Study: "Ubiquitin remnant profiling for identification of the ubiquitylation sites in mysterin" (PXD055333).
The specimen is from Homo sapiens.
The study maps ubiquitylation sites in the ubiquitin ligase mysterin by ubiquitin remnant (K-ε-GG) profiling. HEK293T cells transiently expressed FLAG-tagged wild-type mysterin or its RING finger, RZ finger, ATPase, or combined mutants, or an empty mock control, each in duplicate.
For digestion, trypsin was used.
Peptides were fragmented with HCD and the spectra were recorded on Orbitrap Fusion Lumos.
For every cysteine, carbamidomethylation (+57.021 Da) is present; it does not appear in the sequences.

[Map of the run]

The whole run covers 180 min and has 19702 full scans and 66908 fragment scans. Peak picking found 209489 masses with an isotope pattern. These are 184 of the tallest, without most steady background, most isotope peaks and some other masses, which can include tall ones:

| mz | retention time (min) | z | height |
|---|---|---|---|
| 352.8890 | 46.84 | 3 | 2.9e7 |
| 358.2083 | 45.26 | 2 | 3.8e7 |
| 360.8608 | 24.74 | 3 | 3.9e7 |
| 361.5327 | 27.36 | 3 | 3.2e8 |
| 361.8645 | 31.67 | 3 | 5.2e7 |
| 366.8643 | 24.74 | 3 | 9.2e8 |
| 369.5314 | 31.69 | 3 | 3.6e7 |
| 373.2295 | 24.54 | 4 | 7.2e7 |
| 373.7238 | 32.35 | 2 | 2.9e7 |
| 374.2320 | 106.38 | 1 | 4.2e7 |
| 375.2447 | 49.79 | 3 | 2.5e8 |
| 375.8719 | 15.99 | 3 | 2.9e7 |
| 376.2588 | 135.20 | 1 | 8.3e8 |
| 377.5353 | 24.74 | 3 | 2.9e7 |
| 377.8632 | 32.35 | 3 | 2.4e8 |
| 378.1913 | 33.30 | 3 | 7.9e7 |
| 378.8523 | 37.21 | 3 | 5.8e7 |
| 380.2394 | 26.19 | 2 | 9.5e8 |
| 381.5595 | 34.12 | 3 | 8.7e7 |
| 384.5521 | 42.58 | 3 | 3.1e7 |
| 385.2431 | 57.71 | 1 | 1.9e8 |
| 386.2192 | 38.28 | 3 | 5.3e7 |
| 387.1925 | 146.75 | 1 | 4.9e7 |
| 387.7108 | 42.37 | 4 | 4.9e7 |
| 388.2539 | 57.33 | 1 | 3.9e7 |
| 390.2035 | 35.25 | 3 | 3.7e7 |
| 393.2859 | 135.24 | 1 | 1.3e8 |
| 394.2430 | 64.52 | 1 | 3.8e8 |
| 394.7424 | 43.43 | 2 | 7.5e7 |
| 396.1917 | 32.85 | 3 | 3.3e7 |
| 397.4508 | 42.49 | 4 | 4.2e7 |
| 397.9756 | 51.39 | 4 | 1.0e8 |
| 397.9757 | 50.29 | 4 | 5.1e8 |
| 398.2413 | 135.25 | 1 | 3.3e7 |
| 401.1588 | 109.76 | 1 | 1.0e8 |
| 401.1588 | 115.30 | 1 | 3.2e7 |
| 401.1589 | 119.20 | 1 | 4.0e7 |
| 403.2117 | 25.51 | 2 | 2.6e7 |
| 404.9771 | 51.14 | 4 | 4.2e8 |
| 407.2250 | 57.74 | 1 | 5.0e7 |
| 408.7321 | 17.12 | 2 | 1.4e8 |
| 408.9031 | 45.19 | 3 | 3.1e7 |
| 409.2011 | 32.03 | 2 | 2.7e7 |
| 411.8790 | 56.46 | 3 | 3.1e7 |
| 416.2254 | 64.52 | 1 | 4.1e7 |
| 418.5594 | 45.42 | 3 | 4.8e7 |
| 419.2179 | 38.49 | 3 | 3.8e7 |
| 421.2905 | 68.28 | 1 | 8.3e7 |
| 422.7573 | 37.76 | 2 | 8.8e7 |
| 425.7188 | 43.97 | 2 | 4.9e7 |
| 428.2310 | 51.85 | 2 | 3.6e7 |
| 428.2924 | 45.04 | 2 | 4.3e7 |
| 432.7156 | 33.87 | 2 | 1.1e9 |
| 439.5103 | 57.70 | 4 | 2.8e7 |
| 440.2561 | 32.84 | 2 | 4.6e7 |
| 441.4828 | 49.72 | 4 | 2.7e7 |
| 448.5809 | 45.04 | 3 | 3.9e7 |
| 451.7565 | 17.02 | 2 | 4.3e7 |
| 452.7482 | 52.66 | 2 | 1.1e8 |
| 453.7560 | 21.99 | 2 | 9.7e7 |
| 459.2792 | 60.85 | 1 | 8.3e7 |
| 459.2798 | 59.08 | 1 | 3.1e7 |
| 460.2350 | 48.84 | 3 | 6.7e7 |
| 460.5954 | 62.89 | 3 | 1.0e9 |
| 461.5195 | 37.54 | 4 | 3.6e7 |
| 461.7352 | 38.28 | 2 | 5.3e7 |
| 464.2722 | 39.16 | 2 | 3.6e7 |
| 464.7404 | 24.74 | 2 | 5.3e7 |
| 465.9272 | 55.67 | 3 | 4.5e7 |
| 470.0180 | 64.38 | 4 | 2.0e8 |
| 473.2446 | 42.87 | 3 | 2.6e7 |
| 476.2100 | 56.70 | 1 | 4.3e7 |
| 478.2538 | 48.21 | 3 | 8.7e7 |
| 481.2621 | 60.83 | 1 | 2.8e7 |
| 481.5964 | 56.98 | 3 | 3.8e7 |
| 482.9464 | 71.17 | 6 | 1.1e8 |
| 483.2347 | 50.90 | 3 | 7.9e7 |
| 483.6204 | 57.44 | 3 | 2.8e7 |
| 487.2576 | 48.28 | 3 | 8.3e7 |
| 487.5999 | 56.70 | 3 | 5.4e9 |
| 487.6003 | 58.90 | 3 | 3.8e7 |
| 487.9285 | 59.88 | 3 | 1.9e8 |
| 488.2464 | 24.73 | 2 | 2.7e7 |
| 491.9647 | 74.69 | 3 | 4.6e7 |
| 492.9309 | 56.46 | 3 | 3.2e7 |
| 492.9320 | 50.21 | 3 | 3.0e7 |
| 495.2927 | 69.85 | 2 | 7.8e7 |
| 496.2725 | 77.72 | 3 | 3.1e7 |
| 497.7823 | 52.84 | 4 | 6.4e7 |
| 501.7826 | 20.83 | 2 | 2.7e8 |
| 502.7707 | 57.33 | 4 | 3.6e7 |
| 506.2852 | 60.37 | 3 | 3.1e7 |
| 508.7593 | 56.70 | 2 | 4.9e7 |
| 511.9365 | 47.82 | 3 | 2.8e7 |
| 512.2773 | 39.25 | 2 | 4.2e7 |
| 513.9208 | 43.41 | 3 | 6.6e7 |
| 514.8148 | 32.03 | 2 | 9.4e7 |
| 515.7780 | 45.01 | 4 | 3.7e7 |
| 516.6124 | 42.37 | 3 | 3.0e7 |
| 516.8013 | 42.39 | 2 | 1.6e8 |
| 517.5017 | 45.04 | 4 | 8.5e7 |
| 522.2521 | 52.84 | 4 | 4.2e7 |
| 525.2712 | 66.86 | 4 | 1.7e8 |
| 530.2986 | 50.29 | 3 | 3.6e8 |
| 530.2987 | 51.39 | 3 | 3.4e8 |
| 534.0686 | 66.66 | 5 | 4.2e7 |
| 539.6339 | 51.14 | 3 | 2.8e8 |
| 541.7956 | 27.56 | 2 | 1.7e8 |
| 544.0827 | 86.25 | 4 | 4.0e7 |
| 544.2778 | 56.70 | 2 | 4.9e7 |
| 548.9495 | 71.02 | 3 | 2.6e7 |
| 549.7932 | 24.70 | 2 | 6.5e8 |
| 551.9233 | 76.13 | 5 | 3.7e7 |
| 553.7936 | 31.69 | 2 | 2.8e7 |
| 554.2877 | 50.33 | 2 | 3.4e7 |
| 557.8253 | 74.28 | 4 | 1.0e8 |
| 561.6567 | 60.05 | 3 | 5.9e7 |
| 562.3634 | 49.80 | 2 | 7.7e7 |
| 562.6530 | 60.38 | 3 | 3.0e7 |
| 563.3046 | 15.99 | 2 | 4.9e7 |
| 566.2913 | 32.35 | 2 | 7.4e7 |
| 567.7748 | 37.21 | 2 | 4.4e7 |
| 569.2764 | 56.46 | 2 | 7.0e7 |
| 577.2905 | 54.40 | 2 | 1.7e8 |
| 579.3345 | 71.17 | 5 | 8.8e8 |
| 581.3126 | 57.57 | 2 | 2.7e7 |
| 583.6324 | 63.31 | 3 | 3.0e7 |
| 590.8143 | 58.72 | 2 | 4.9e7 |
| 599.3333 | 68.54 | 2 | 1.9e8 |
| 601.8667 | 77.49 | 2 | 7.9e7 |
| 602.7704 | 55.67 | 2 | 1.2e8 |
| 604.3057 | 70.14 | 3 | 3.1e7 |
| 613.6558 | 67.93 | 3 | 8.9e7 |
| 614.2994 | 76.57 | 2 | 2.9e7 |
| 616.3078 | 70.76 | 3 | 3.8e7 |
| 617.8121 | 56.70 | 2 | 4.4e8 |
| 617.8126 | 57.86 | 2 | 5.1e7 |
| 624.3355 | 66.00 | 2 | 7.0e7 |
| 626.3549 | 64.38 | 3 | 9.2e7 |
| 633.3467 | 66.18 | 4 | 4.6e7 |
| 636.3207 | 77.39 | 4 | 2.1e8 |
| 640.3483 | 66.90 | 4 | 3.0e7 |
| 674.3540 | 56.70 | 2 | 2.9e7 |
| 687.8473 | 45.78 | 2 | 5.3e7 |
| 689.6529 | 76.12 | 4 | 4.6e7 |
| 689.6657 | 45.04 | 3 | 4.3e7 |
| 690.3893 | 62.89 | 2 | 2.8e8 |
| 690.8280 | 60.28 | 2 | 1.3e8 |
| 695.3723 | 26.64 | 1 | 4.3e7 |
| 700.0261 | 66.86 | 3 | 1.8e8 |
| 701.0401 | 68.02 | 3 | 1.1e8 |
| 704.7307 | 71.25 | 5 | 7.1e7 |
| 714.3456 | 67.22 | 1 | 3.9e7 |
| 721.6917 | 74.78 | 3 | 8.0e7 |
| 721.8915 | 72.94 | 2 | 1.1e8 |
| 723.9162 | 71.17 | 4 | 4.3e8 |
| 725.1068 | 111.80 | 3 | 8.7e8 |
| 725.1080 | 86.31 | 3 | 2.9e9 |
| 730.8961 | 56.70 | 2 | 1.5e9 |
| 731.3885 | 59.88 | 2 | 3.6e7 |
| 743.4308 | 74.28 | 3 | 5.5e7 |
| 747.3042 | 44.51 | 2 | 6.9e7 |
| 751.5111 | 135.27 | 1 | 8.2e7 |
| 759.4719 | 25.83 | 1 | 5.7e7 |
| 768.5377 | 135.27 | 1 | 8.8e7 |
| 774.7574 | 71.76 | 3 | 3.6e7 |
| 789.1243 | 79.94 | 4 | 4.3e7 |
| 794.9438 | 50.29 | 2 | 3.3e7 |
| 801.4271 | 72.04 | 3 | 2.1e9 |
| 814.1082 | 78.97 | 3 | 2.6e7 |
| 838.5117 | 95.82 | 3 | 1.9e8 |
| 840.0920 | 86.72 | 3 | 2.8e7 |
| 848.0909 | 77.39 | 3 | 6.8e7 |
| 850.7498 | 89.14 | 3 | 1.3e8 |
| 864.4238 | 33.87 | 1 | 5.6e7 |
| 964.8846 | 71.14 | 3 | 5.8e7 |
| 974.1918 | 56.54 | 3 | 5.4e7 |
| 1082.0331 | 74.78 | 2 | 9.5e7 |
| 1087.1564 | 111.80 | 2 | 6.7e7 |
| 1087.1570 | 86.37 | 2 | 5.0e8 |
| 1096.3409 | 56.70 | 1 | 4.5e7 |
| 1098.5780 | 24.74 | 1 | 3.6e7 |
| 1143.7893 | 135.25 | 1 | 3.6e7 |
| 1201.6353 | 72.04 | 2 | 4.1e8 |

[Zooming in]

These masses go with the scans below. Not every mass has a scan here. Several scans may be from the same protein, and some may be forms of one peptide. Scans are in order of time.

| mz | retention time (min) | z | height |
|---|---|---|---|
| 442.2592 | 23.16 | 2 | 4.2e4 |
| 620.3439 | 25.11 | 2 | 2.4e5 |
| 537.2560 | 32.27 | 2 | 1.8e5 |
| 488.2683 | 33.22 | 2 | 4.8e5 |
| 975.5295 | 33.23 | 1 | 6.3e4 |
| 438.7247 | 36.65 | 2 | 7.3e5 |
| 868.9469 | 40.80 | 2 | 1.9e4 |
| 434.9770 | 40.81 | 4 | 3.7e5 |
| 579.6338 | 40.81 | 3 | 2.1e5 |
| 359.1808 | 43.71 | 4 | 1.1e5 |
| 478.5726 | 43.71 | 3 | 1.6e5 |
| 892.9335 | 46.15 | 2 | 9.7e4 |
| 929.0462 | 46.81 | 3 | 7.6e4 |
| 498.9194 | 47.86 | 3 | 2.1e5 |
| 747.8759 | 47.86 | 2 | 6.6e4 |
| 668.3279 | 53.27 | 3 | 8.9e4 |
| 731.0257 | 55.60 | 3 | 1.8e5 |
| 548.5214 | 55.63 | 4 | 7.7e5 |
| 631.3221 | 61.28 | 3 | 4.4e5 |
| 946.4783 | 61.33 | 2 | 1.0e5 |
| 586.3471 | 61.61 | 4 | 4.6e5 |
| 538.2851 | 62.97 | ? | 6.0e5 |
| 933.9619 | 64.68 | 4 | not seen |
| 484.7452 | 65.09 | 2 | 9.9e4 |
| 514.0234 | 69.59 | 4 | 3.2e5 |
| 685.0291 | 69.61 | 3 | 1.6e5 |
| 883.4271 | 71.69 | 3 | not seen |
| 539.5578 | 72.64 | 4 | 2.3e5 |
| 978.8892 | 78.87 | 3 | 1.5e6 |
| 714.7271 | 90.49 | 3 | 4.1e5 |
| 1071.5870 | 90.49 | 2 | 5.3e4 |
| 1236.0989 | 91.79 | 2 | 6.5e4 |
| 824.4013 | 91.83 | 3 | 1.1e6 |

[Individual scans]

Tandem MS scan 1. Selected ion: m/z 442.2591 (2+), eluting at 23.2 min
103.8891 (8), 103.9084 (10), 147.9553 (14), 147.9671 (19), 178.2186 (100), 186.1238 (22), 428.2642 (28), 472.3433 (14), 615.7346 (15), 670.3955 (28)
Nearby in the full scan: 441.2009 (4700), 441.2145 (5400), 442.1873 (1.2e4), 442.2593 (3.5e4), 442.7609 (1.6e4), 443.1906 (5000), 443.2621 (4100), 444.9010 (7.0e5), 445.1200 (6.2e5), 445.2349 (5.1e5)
Identified fragments:
  428.2642 y4
  670.3955 y5
  186.1238 a2
Peptide matches: {"NVK[GG]GPVR": 0.80}

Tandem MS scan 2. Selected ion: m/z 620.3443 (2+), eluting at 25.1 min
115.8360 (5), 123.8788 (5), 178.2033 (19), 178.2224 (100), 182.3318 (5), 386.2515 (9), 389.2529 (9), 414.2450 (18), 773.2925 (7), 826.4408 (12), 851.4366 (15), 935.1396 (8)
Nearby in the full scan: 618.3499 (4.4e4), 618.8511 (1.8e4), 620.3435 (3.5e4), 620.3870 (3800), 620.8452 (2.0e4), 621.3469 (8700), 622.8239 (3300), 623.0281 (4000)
Identified fragments:
  414.2450 b4
  851.4366 b9
  826.4408 y7
  389.2529 y2
  386.2515 a4
Peptide matches: {"RSAVPPGADK[GG]K": 0.55}

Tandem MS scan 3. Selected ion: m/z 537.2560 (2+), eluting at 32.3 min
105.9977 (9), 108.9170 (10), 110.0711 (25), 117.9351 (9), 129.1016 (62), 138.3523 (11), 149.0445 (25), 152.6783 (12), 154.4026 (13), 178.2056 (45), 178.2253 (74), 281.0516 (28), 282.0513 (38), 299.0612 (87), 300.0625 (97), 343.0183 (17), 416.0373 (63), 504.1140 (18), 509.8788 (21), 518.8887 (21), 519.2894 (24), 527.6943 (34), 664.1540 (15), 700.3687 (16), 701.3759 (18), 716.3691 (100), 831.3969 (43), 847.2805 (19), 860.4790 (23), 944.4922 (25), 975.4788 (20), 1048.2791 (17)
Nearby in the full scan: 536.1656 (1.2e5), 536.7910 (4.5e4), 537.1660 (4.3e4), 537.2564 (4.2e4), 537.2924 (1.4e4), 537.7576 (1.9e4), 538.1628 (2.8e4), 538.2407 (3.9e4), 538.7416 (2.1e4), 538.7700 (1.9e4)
Identified fragments: none
Peptide matches: unassigned

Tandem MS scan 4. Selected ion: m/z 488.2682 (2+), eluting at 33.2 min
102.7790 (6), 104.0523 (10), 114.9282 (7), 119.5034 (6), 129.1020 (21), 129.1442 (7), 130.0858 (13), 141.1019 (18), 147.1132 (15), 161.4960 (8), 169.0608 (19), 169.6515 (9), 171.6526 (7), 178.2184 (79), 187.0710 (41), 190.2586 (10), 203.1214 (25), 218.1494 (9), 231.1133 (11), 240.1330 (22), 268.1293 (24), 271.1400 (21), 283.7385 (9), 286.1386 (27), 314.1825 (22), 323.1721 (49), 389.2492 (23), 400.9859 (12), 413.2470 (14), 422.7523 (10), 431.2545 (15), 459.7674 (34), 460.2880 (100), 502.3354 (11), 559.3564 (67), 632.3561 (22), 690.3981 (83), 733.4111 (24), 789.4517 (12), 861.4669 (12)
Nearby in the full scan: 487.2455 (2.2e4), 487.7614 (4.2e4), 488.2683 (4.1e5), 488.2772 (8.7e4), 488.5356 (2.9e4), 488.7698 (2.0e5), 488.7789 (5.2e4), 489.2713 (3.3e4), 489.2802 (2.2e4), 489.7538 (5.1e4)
Identified fragments:
  460.2880 y3
  690.3981 y5
  559.3564 y4
  187.0710 b2
  286.1386 b3
  268.1293 b3-18
  389.2492 y2
  314.1825 internal AK[GG]
  129.1020 y1-18
  169.0608 b2-18
  147.1132 y1
  413.2470 internal VAK[GG]
  130.0858 y1-17
  789.4517 y6
  104.0523 Imm-M
Peptide matches: {"EGVMVAK[GG]K": 0.99}

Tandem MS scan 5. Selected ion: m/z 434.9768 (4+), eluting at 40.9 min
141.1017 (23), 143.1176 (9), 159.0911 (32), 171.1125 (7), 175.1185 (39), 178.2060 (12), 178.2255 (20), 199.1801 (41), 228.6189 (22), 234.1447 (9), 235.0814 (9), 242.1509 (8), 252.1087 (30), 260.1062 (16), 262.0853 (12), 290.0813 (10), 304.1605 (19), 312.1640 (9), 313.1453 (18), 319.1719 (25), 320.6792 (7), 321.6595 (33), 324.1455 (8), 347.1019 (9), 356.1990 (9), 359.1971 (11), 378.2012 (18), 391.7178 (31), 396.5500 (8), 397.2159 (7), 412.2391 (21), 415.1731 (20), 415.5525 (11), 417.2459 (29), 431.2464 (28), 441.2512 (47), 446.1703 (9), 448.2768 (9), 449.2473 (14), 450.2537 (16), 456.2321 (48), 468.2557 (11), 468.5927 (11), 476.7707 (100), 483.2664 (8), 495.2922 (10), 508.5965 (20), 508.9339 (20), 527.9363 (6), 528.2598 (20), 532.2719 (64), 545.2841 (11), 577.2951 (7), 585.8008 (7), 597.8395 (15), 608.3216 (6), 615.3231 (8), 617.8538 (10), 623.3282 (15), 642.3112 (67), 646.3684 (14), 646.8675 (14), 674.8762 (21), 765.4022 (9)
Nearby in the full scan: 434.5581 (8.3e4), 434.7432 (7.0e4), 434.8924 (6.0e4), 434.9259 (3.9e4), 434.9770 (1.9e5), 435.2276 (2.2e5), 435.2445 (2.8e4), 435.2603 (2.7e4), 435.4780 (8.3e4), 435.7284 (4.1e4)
Identified fragments:
  476.7707 y9^2+
  441.2512 y8^2+
  175.1185 y1
  391.7178 y7^2+
  431.2464 y11^3+
  674.8762 y12^2+
  450.2537 y12^3+
  260.1062 b2
  623.3282 y5-17
  597.8395 y10^2+
  646.8675 y11^2+ M+1
  646.3684 y11^2+
  468.2557 y9-17^2+
  312.1640 y5-17^2+
  347.1019 internal CEG
  356.1990 y6^2+
  446.1703 b4
  765.4022 y7-17
  242.1509 internal AVA
  320.6792 y5^2+
Peptide matches: {"VCEGPK[GG]AVAAPRPDR": 0.99}

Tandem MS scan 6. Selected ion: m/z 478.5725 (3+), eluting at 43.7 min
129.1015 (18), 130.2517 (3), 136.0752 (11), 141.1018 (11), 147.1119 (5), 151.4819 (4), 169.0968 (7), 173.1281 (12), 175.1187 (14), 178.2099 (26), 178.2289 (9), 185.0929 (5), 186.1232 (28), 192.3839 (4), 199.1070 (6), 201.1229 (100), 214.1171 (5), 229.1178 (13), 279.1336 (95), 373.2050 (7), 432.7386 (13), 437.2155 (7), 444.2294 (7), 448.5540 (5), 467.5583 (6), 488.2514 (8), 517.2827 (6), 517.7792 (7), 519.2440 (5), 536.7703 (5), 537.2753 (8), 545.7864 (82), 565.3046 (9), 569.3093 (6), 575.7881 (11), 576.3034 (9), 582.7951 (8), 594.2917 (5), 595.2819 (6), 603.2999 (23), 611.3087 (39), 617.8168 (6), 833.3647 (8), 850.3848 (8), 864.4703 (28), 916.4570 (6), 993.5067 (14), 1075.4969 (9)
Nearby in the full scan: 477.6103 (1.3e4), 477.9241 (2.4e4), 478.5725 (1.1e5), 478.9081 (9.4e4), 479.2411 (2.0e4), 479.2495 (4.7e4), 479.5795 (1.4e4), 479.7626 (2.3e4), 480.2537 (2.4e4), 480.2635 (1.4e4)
Identified fragments:
  201.1229 a2
  545.7864 y8^2+
  864.4703 y6
  603.2999 y9^2+
  175.1187 y1
  993.5067 y7
  229.1178 b2
  432.7386 y6^2+
  565.3046 y4
  488.2514 y7-18^2+
  537.2753 y8-17^2+
  437.2155 y3
  594.2917 y9-18^2+
Peptide matches: {"DIDPEGK[GG]KFDR": 0.95, "DIDPEGKK[GG]FDR": 0.05}

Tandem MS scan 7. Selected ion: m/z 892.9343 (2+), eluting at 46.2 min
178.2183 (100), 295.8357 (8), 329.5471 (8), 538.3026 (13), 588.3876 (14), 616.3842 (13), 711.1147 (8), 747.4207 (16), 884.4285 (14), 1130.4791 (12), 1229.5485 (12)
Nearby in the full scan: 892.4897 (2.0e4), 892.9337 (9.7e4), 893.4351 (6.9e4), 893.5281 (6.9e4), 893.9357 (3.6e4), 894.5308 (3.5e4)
Identified fragments:
  884.4285 parent-17^2+
  538.3026 b6-18
  1229.5485 y9
  1130.4791 y8
Peptide matches: {"VAASNIVQMK[GG]DDHDK": 0.55}

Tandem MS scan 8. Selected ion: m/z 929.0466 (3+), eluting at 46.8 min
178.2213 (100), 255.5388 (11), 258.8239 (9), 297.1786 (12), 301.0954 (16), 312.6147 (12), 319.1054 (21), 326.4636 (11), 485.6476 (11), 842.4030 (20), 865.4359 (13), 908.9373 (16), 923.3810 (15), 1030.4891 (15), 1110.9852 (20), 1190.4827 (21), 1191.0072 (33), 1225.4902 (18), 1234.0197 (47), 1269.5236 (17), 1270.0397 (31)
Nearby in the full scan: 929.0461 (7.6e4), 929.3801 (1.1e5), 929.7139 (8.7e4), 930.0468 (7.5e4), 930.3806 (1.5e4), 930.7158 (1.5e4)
Identified fragments:
  1234.0197 y19^2+
  1190.4827 y18^2+
  319.1054 b3
  842.4030 y6
  1225.4902 y19-17^2+
  1269.5236 y20^2+
  301.0954 b3-18
  923.3810 parent-17^3+
Peptide matches: {"CSASCCEDSQASMK[GG]QVHQCIER": 0.60}

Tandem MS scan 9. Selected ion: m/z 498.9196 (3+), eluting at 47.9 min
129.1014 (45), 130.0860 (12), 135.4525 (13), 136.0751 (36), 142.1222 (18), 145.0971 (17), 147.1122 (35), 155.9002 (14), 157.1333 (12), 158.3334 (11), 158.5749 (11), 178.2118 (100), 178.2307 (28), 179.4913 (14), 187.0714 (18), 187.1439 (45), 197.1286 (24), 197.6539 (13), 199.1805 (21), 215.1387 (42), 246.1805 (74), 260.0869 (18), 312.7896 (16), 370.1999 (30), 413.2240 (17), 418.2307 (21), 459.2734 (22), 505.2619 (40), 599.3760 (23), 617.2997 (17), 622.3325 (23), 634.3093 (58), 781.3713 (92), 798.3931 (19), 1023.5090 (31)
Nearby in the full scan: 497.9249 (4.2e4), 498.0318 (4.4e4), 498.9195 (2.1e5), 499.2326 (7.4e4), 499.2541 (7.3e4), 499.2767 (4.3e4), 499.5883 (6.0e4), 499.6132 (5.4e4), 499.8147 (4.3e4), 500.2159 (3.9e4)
Identified fragments:
  781.3713 y7
  246.1805 y2
  634.3093 y6
  187.1439 a2
  129.1014 y1-18
  215.1387 b2
  505.2619 y5
  147.1122 y1
  1023.5090 y8
  197.1286 b2-18
  418.2307 y4
  187.0714 internal AD
  260.0869 internal SGD
  130.0860 y1-17
Peptide matches: {"LTADAK[GG]FESGDVK": 0.99}

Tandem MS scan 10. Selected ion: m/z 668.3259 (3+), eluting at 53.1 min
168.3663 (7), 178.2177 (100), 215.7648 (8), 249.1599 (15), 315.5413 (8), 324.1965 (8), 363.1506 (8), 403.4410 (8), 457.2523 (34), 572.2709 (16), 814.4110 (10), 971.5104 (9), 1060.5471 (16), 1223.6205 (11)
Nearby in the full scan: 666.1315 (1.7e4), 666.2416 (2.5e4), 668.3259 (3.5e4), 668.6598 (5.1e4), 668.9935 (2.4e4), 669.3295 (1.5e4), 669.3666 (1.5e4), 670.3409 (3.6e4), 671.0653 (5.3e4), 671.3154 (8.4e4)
Identified fragments:
  457.2523 y4
  1060.5471 y8
  572.2709 y5
  249.1599 a2
  1223.6205 y9
  814.4110 y6
Peptide matches: {"IYQGSSGSYFVK[GG]DPQGR": 0.90}

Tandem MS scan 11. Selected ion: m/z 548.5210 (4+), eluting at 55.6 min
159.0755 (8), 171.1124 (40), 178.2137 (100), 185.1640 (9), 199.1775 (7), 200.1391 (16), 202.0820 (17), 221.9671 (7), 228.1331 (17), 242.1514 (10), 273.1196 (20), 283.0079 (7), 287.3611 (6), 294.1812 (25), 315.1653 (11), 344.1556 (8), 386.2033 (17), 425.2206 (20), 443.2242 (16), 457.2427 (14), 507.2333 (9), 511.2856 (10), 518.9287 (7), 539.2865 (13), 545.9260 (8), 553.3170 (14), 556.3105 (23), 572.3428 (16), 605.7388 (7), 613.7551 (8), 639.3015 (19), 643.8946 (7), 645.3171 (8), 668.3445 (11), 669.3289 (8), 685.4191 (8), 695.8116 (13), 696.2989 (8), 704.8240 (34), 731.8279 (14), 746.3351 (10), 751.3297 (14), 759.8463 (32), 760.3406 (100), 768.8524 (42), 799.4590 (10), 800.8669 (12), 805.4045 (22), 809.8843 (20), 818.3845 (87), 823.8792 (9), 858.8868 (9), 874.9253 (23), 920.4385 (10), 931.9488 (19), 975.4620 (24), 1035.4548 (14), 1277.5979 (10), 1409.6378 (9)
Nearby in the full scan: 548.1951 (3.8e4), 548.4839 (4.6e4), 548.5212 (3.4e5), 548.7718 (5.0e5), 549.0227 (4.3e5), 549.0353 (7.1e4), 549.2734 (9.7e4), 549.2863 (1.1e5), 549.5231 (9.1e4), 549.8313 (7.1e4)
Identified fragments:
  760.3406 y11-17^2+
  818.3845 y12^2+
  768.8524 y11^2+
  171.1124 b2
  704.8240 y10^2+
  759.8463 y11-18^2+
  294.1812 y2
  975.4620 y15^2+
  556.3105 b6
  874.9253 y13^2+
  805.4045 y6
  425.2206 y3
  273.1196 internal ASN
  639.3015 y9^2+
  931.9488 y14^2+
  202.0820 internal SN
  386.2033 internal ASNI
  228.1331 internal NI
  443.2242 b5
  200.1391 internal NI-28
  553.3170 y4
  1035.4548 y8
  539.2865 b6-17
  695.8116 y10-18^2+
  315.1653 internal SNI
  668.3445 y5
  920.4385 y7
  242.1514 b3
  1277.5979 y9
  159.0755 internal AS
  545.9260 y12^3+
  344.1556 internal AASN
Peptide matches: {"VAASNIVQMK[GG]DDHDKMFK": 0.99}

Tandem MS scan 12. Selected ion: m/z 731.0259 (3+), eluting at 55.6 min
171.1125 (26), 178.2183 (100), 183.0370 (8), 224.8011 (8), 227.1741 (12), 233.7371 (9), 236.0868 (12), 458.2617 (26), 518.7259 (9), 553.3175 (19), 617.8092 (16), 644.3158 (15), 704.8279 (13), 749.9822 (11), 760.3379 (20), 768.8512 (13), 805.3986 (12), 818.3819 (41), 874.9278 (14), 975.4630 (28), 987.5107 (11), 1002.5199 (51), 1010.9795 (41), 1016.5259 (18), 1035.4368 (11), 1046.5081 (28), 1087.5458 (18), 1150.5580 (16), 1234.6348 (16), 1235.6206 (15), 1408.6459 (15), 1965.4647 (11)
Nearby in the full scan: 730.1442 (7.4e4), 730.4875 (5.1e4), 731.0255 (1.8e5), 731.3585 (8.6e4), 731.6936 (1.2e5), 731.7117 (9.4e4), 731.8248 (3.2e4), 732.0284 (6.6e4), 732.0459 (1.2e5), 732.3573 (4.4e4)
The same neutral mass as scan 11, at another charge and at about the same time. Shared peaks include that scan's y4, y6, y8, y10^2+, y11^2+, y12^2+, y13^2+ and y15^2+.
Identified fragments:
  1010.9795 y16^2+
  818.3819 y12^2+
  975.4630 y15^2+
  1046.5081 y17^2+
  171.1125 b2
  760.3379 y11-17^2+
  553.3175 y4
  1408.6459 y10
  874.9278 y13^2+
  704.8279 y10^2+
  768.8512 y11^2+
  805.3986 y6
  1035.4368 y8
Peptide matches: {"VAASNIVQMK[GG]DDHDKMFK": 0.95}

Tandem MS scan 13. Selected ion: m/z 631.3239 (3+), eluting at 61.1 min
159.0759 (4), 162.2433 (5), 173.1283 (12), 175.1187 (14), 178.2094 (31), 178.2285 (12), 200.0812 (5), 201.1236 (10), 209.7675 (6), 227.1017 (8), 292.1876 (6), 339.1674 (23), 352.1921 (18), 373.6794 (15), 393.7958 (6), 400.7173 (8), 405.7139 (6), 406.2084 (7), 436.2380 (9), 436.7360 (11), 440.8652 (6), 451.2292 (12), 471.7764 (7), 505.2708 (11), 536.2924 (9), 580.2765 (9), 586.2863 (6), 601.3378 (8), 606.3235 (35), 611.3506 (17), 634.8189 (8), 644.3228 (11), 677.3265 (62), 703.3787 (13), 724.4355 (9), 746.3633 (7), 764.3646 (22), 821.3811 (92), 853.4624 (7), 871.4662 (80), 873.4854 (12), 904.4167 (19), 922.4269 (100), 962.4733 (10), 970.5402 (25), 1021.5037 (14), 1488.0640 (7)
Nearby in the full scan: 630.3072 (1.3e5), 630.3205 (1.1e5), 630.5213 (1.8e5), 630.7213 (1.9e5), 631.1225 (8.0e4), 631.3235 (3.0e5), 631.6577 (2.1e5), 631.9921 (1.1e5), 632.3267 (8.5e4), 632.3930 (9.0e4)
Identified fragments:
  922.4269 y8
  821.3811 y7
  871.4662 b7
  677.3265 y5
  606.3235 b4
  970.5402 b8
  339.1674 y5^2+
  764.3646 y6
  904.4167 y8-18
  352.1921 b5^2+
  373.6794 y6-18^2+
  175.1187 y1
  1021.5037 y9
  703.3787 b5
  451.2292 y3
  173.1283 internal VT-28
  505.2708 b3
  201.1236 internal VT
  536.2924 b9^2+
  580.2765 y4
  436.2380 b7^2+
  400.7173 b6^2+
  227.1017 internal PE
  634.8189 y12-18^2+
  406.2084 b2
  853.4624 b7-18
  586.2863 y11-18^2+
  159.0759 internal TG
Peptide matches: {"YK[GG]VTPPAVTGSPEFER": 0.98}

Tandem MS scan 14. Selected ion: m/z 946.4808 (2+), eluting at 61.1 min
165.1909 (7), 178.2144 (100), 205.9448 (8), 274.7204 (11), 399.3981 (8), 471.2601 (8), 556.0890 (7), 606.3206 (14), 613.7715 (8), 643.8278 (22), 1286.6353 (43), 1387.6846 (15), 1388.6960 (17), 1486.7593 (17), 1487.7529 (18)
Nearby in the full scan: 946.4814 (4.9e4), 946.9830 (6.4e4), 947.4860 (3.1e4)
Identified fragments:
  1286.6353 y12
  643.8278 y12^2+
  1487.7529 y14 M+1
  1486.7593 y14
  1388.6960 y13 M+1
  1387.6846 y13
  606.3206 b4
Peptide matches: {"YK[GG]VTPPAVTGSPEFER": 0.60}

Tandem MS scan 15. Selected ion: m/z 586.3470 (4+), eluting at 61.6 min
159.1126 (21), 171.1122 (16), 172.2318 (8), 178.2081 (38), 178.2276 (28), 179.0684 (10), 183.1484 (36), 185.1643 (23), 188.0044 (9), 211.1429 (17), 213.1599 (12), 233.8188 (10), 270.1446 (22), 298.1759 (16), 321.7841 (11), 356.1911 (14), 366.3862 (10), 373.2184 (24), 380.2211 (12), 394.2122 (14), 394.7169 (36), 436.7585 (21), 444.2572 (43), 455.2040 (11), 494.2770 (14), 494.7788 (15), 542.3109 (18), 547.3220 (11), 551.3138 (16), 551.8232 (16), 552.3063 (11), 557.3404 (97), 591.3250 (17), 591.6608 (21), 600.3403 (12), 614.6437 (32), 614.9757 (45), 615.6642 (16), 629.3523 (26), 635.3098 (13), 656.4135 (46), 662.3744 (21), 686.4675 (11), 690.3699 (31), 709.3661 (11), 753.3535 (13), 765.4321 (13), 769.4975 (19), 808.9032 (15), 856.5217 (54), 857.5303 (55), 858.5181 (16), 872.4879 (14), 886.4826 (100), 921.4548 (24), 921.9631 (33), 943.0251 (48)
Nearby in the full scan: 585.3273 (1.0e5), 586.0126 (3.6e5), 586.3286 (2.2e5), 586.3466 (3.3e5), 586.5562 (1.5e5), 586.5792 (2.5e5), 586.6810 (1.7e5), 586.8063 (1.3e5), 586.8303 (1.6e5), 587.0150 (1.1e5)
Identified fragments: none
Peptide matches: unknown

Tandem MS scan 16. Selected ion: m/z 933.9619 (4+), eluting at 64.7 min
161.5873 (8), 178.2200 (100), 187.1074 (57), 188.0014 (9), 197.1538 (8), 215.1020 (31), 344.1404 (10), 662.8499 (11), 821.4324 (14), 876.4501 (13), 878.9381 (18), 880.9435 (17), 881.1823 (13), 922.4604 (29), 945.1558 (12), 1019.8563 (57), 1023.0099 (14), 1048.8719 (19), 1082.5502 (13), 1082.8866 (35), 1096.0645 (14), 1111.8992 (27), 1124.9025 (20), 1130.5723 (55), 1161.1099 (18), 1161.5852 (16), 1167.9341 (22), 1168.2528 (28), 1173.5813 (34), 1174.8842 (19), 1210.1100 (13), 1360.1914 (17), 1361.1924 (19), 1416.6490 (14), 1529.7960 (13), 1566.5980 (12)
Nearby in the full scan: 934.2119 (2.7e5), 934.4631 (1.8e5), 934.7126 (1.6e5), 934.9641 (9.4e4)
Identified fragments:
  187.1074 a2
  1019.8563 y26^3+
  1130.5723 y30^3+
  1082.8866 y28^3+ M+1
  1173.5813 y31^3+
  215.1020 b2
  922.4604 y15^2+
  1048.8719 y27^3+
  878.9381 y14^2+
  1360.1914 y23^2+
  1096.0645 y18^2+
  821.4324 y13^2+
  1210.1100 y20^2+
  1082.5502 y28^3+
  344.1404 b3
Peptide matches: {"DVEGSTSPQIGDKVEFSISDK[GG]QRPGQQVATCVR": 0.90}

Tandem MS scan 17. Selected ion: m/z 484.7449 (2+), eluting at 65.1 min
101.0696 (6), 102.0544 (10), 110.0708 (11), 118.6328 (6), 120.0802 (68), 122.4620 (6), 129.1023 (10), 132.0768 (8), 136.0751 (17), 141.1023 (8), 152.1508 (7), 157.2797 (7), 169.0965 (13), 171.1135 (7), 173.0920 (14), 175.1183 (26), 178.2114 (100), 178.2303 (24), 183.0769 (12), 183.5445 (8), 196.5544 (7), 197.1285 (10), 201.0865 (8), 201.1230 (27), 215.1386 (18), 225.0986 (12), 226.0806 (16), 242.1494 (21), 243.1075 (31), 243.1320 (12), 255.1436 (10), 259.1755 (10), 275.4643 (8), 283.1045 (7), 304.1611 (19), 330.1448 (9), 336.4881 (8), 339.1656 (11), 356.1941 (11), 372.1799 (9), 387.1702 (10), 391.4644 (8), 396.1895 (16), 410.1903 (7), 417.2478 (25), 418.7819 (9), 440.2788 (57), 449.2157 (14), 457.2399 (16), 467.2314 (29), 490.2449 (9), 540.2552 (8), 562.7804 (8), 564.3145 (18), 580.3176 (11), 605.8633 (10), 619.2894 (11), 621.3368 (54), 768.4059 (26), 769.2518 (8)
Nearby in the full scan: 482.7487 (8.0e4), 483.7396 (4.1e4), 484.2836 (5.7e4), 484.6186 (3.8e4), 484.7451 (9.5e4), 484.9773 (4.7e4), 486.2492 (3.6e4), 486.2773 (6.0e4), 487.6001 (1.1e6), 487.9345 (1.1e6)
Identified fragments:
  120.0802 Imm-F
  621.3368 y5
  175.1183 y1
  768.4059 y6
  417.2478 y3
  304.1611 y2
  564.3145 y4
  173.0920 a2
  183.0769 b2-18
  102.0544 a1
  387.1702 b4-18
  330.1448 b3-18
  201.0865 b2
Peptide matches: {"EAFGFIER": 0.98}

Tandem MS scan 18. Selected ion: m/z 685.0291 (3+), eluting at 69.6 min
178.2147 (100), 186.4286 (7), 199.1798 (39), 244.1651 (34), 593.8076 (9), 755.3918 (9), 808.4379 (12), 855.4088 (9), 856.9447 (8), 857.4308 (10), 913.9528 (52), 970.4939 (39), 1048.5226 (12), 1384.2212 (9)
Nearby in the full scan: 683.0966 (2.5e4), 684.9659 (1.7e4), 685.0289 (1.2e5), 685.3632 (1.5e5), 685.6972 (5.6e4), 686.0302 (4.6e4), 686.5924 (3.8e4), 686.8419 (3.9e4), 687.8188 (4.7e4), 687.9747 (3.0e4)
Identified fragments:
  913.9528 y15^2+
  970.4939 y16^2+
  199.1798 a2
  244.1651 y2
  1048.5226 y9
Peptide matches: {"IIDK[GG]NGIHDLDNISFPK": 0.90}

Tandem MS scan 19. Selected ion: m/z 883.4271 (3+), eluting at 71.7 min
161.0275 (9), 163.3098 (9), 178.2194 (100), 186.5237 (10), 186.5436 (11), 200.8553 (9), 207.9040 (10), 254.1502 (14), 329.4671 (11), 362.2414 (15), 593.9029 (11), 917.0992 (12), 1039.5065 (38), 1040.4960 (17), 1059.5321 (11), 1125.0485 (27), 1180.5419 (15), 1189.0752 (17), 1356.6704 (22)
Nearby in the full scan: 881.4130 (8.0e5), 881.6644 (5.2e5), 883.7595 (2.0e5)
Identified fragments:
  1039.5065 y9
  1356.6704 y12
  1189.0752 y19^2+
  362.2414 y3
  1180.5419 y19-17^2+
  254.1502 b3-18
Peptide matches: {"ATVECVK[GG]DQFGFINYEVGDSKK": 0.60}

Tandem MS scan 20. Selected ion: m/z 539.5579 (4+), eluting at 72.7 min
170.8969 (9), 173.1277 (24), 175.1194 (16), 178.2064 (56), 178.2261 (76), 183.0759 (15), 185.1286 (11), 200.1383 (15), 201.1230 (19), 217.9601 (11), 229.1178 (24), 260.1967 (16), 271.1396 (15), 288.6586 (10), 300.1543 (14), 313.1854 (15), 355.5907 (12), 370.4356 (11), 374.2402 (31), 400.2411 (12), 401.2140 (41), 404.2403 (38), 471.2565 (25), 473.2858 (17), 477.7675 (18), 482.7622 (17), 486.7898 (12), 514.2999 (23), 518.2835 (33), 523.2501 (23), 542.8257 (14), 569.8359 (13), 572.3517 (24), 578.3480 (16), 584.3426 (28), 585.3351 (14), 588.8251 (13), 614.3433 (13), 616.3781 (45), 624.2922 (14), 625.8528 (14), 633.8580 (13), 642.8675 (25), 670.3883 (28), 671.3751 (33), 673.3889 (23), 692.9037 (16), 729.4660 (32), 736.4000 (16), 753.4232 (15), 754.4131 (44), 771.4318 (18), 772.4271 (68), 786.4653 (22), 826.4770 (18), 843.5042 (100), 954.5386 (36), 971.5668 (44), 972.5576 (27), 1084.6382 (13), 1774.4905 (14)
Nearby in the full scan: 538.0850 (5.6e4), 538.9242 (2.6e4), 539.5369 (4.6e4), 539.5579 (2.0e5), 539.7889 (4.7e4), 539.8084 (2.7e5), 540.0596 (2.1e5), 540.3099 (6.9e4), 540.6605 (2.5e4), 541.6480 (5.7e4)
Identified fragments:
  843.5042 y6
  772.4271 b6
  616.3781 y4
  971.5668 y7
  754.4131 b6-18
  954.5386 y7-17
  671.3751 b5
  729.4660 y5
  374.2402 y3
  584.3426 b4
  471.2565 b3
  642.8675 y10^2+
  173.1277 internal LS-28
  229.1178 internal DL
  201.1230 internal LS
  826.4770 y6-17
  477.7675 y7-17^2+
  260.1967 y2
  578.3480 y9^2+
  313.1854 internal ALQ
  300.1543 internal VEA
  542.8257 y8^2+
  633.8580 y10-18^2+
  569.8359 y9-17^2+
  1084.6382 y8
  185.1286 internal AL
Peptide matches: {"IK[GG]DLSTVEALQNLK[GG]NLK": 0.90}

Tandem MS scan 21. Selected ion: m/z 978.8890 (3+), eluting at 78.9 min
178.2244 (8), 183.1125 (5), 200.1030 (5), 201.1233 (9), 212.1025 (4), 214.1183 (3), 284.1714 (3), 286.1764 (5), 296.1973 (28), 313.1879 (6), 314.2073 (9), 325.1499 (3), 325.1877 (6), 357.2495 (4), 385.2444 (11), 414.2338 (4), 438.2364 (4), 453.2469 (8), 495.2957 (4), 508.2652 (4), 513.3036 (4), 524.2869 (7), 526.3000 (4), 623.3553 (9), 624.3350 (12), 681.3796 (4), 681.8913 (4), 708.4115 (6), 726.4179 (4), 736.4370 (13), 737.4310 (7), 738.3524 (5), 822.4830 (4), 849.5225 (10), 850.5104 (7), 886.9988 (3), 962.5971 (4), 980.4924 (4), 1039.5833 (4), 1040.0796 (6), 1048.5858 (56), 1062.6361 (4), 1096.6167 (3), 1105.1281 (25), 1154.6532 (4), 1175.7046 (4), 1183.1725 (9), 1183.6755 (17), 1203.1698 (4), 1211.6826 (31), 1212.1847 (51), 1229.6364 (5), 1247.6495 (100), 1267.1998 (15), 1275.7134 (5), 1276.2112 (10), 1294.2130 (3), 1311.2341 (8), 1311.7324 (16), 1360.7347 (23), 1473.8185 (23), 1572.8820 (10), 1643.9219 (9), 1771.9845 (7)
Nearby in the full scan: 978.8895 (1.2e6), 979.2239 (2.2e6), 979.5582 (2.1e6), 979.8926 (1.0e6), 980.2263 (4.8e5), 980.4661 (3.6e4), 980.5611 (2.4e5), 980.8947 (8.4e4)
Identified fragments: none
Peptide matches: no confident match

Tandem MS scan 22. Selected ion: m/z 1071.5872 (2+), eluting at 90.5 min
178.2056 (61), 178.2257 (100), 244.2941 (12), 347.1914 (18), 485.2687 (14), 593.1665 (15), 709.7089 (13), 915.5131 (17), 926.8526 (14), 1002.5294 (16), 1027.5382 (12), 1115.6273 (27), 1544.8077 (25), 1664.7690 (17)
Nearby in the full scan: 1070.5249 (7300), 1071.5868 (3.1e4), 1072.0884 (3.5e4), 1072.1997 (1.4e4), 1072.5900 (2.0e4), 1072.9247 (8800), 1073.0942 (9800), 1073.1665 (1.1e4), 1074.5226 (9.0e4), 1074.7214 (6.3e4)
Identified fragments:
  1115.6273 y11
  1544.8077 y15
  347.1914 y3
  915.5131 y9
  485.2687 b3
  1027.5382 b8
Peptide matches: {"K[GG]LELSDNIISGGLEVLAEK": 0.90}

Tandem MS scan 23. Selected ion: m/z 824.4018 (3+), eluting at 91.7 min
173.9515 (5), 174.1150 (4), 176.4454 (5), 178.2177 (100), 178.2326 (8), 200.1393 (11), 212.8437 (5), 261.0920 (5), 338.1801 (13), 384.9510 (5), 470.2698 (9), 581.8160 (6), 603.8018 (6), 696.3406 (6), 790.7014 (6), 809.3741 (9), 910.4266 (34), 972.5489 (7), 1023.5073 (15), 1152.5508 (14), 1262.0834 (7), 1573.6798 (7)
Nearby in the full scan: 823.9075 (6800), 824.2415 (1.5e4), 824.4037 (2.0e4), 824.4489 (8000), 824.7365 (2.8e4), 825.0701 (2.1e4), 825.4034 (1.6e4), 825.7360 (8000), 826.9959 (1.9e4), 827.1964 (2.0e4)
Identified fragments:
  910.4266 y7
  1023.5073 y8
  1152.5508 y9
  338.1801 y2
  200.1393 a2
  809.3741 y6
  470.2698 b3
  1573.6798 y12
Peptide matches: {"NLK[GG]SLDLFNCEITNLEDYR": 0.90}

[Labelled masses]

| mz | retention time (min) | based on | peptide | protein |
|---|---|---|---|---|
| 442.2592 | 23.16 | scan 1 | NVK[GG]GPVR (uncertain) | RPS28, if the peptide is right |
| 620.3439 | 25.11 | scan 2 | RSAVPPGADK[GG]K (uncertain) | RPS10, if the peptide is right |
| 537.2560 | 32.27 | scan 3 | unassigned | - |
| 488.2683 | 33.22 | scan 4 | EGVMVAK[GG]K | RPS10 (or a close relative) |
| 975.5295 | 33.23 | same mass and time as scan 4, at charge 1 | EGVMVAK[GG]K | RPS10 (or a close relative) |
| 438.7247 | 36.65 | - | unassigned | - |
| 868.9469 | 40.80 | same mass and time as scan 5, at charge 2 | VCEGPK[GG]AVAAPRPDR | CSDE1 |
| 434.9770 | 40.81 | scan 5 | VCEGPK[GG]AVAAPRPDR | CSDE1 |
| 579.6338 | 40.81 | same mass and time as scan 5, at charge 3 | VCEGPK[GG]AVAAPRPDR | CSDE1 |
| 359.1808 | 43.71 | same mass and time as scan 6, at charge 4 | DIDPEGK[GG]KFDR (site uncertain) | POLR2H |
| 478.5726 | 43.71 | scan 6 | DIDPEGK[GG]KFDR (site uncertain) | POLR2H |
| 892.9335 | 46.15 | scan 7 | VAASNIVQMK[GG]DDHDK (uncertain) | PSMB2, if the peptide is right |
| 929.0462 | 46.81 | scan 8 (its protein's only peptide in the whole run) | CSASCCEDSQASMK[GG]QVHQCIER (uncertain) | FAM136A, if the peptide is right (rests on one peptide) |
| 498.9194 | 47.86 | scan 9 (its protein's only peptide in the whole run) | LTADAK[GG]FESGDVK | COMMD4 (rests on one peptide) |
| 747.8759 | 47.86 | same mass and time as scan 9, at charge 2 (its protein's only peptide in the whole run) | LTADAK[GG]FESGDVK | COMMD4 (rests on one peptide) |
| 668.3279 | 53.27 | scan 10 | IYQGSSGSYFVK[GG]DPQGR | PI4K2A |
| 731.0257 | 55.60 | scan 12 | VAASNIVQMK[GG]DDHDKMFK | PSMB2 |
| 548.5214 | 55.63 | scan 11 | VAASNIVQMK[GG]DDHDKMFK | PSMB2 |
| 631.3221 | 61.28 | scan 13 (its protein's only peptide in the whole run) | YK[GG]VTPPAVTGSPEFER | MGST2 (rests on one peptide) |
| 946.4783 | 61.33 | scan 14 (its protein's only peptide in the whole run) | YK[GG]VTPPAVTGSPEFER (uncertain) | MGST2, if the peptide is right (rests on one peptide) |
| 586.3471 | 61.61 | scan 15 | unassigned | - |
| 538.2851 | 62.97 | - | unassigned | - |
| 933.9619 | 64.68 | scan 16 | DVEGSTSPQIGDKVEFSISDK[GG]QRPGQQVATCVR | CSDE1 |
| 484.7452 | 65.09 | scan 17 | EAFGFIER | CSDE1 |
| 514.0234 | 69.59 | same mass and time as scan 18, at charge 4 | IIDK[GG]NGIHDLDNISFPK | PSMB2 |
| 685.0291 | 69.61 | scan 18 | IIDK[GG]NGIHDLDNISFPK | PSMB2 |
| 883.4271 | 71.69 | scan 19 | ATVECVK[GG]DQFGFINYEVGDSKK (uncertain) | CSDE1, if the peptide is right |
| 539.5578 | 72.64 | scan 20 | IK[GG]DLSTVEALQNLK[GG]NLK | ANP32E |
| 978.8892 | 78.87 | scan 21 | unassigned | - |
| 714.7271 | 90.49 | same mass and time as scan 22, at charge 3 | K[GG]LELSDNIISGGLEVLAEK | ANP32E |
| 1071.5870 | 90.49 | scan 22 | K[GG]LELSDNIISGGLEVLAEK | ANP32E |
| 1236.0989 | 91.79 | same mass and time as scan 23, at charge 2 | NLK[GG]SLDLFNCEITNLEDYR | ANP32E |
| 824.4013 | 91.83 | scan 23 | NLK[GG]SLDLFNCEITNLEDYR | ANP32E |

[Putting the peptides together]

- Scans 5, 16 and 17: 3 peptides of Cold shock domain-containing protein E1 (CSDE1, O75534). These scans cover residues 195-202, 476-508 and 738-752 of its 798 residues. Scan 19 may belong here too.
- Scans 11, 12 and 18: 2 peptides of Proteasome subunit beta type-2 (PSMB2, P49721). These scans cover residues 20-37 and 182-198 of its 201 residues. Scan 7 may belong here too.
- Scans 20, 22 and 23: 3 peptides of Acidic leucine-rich nuclear phosphoprotein 32 family member E (ANP32E, Q9BTT0). These scans cover residues 68-86 and 100-132 of its 268 residues.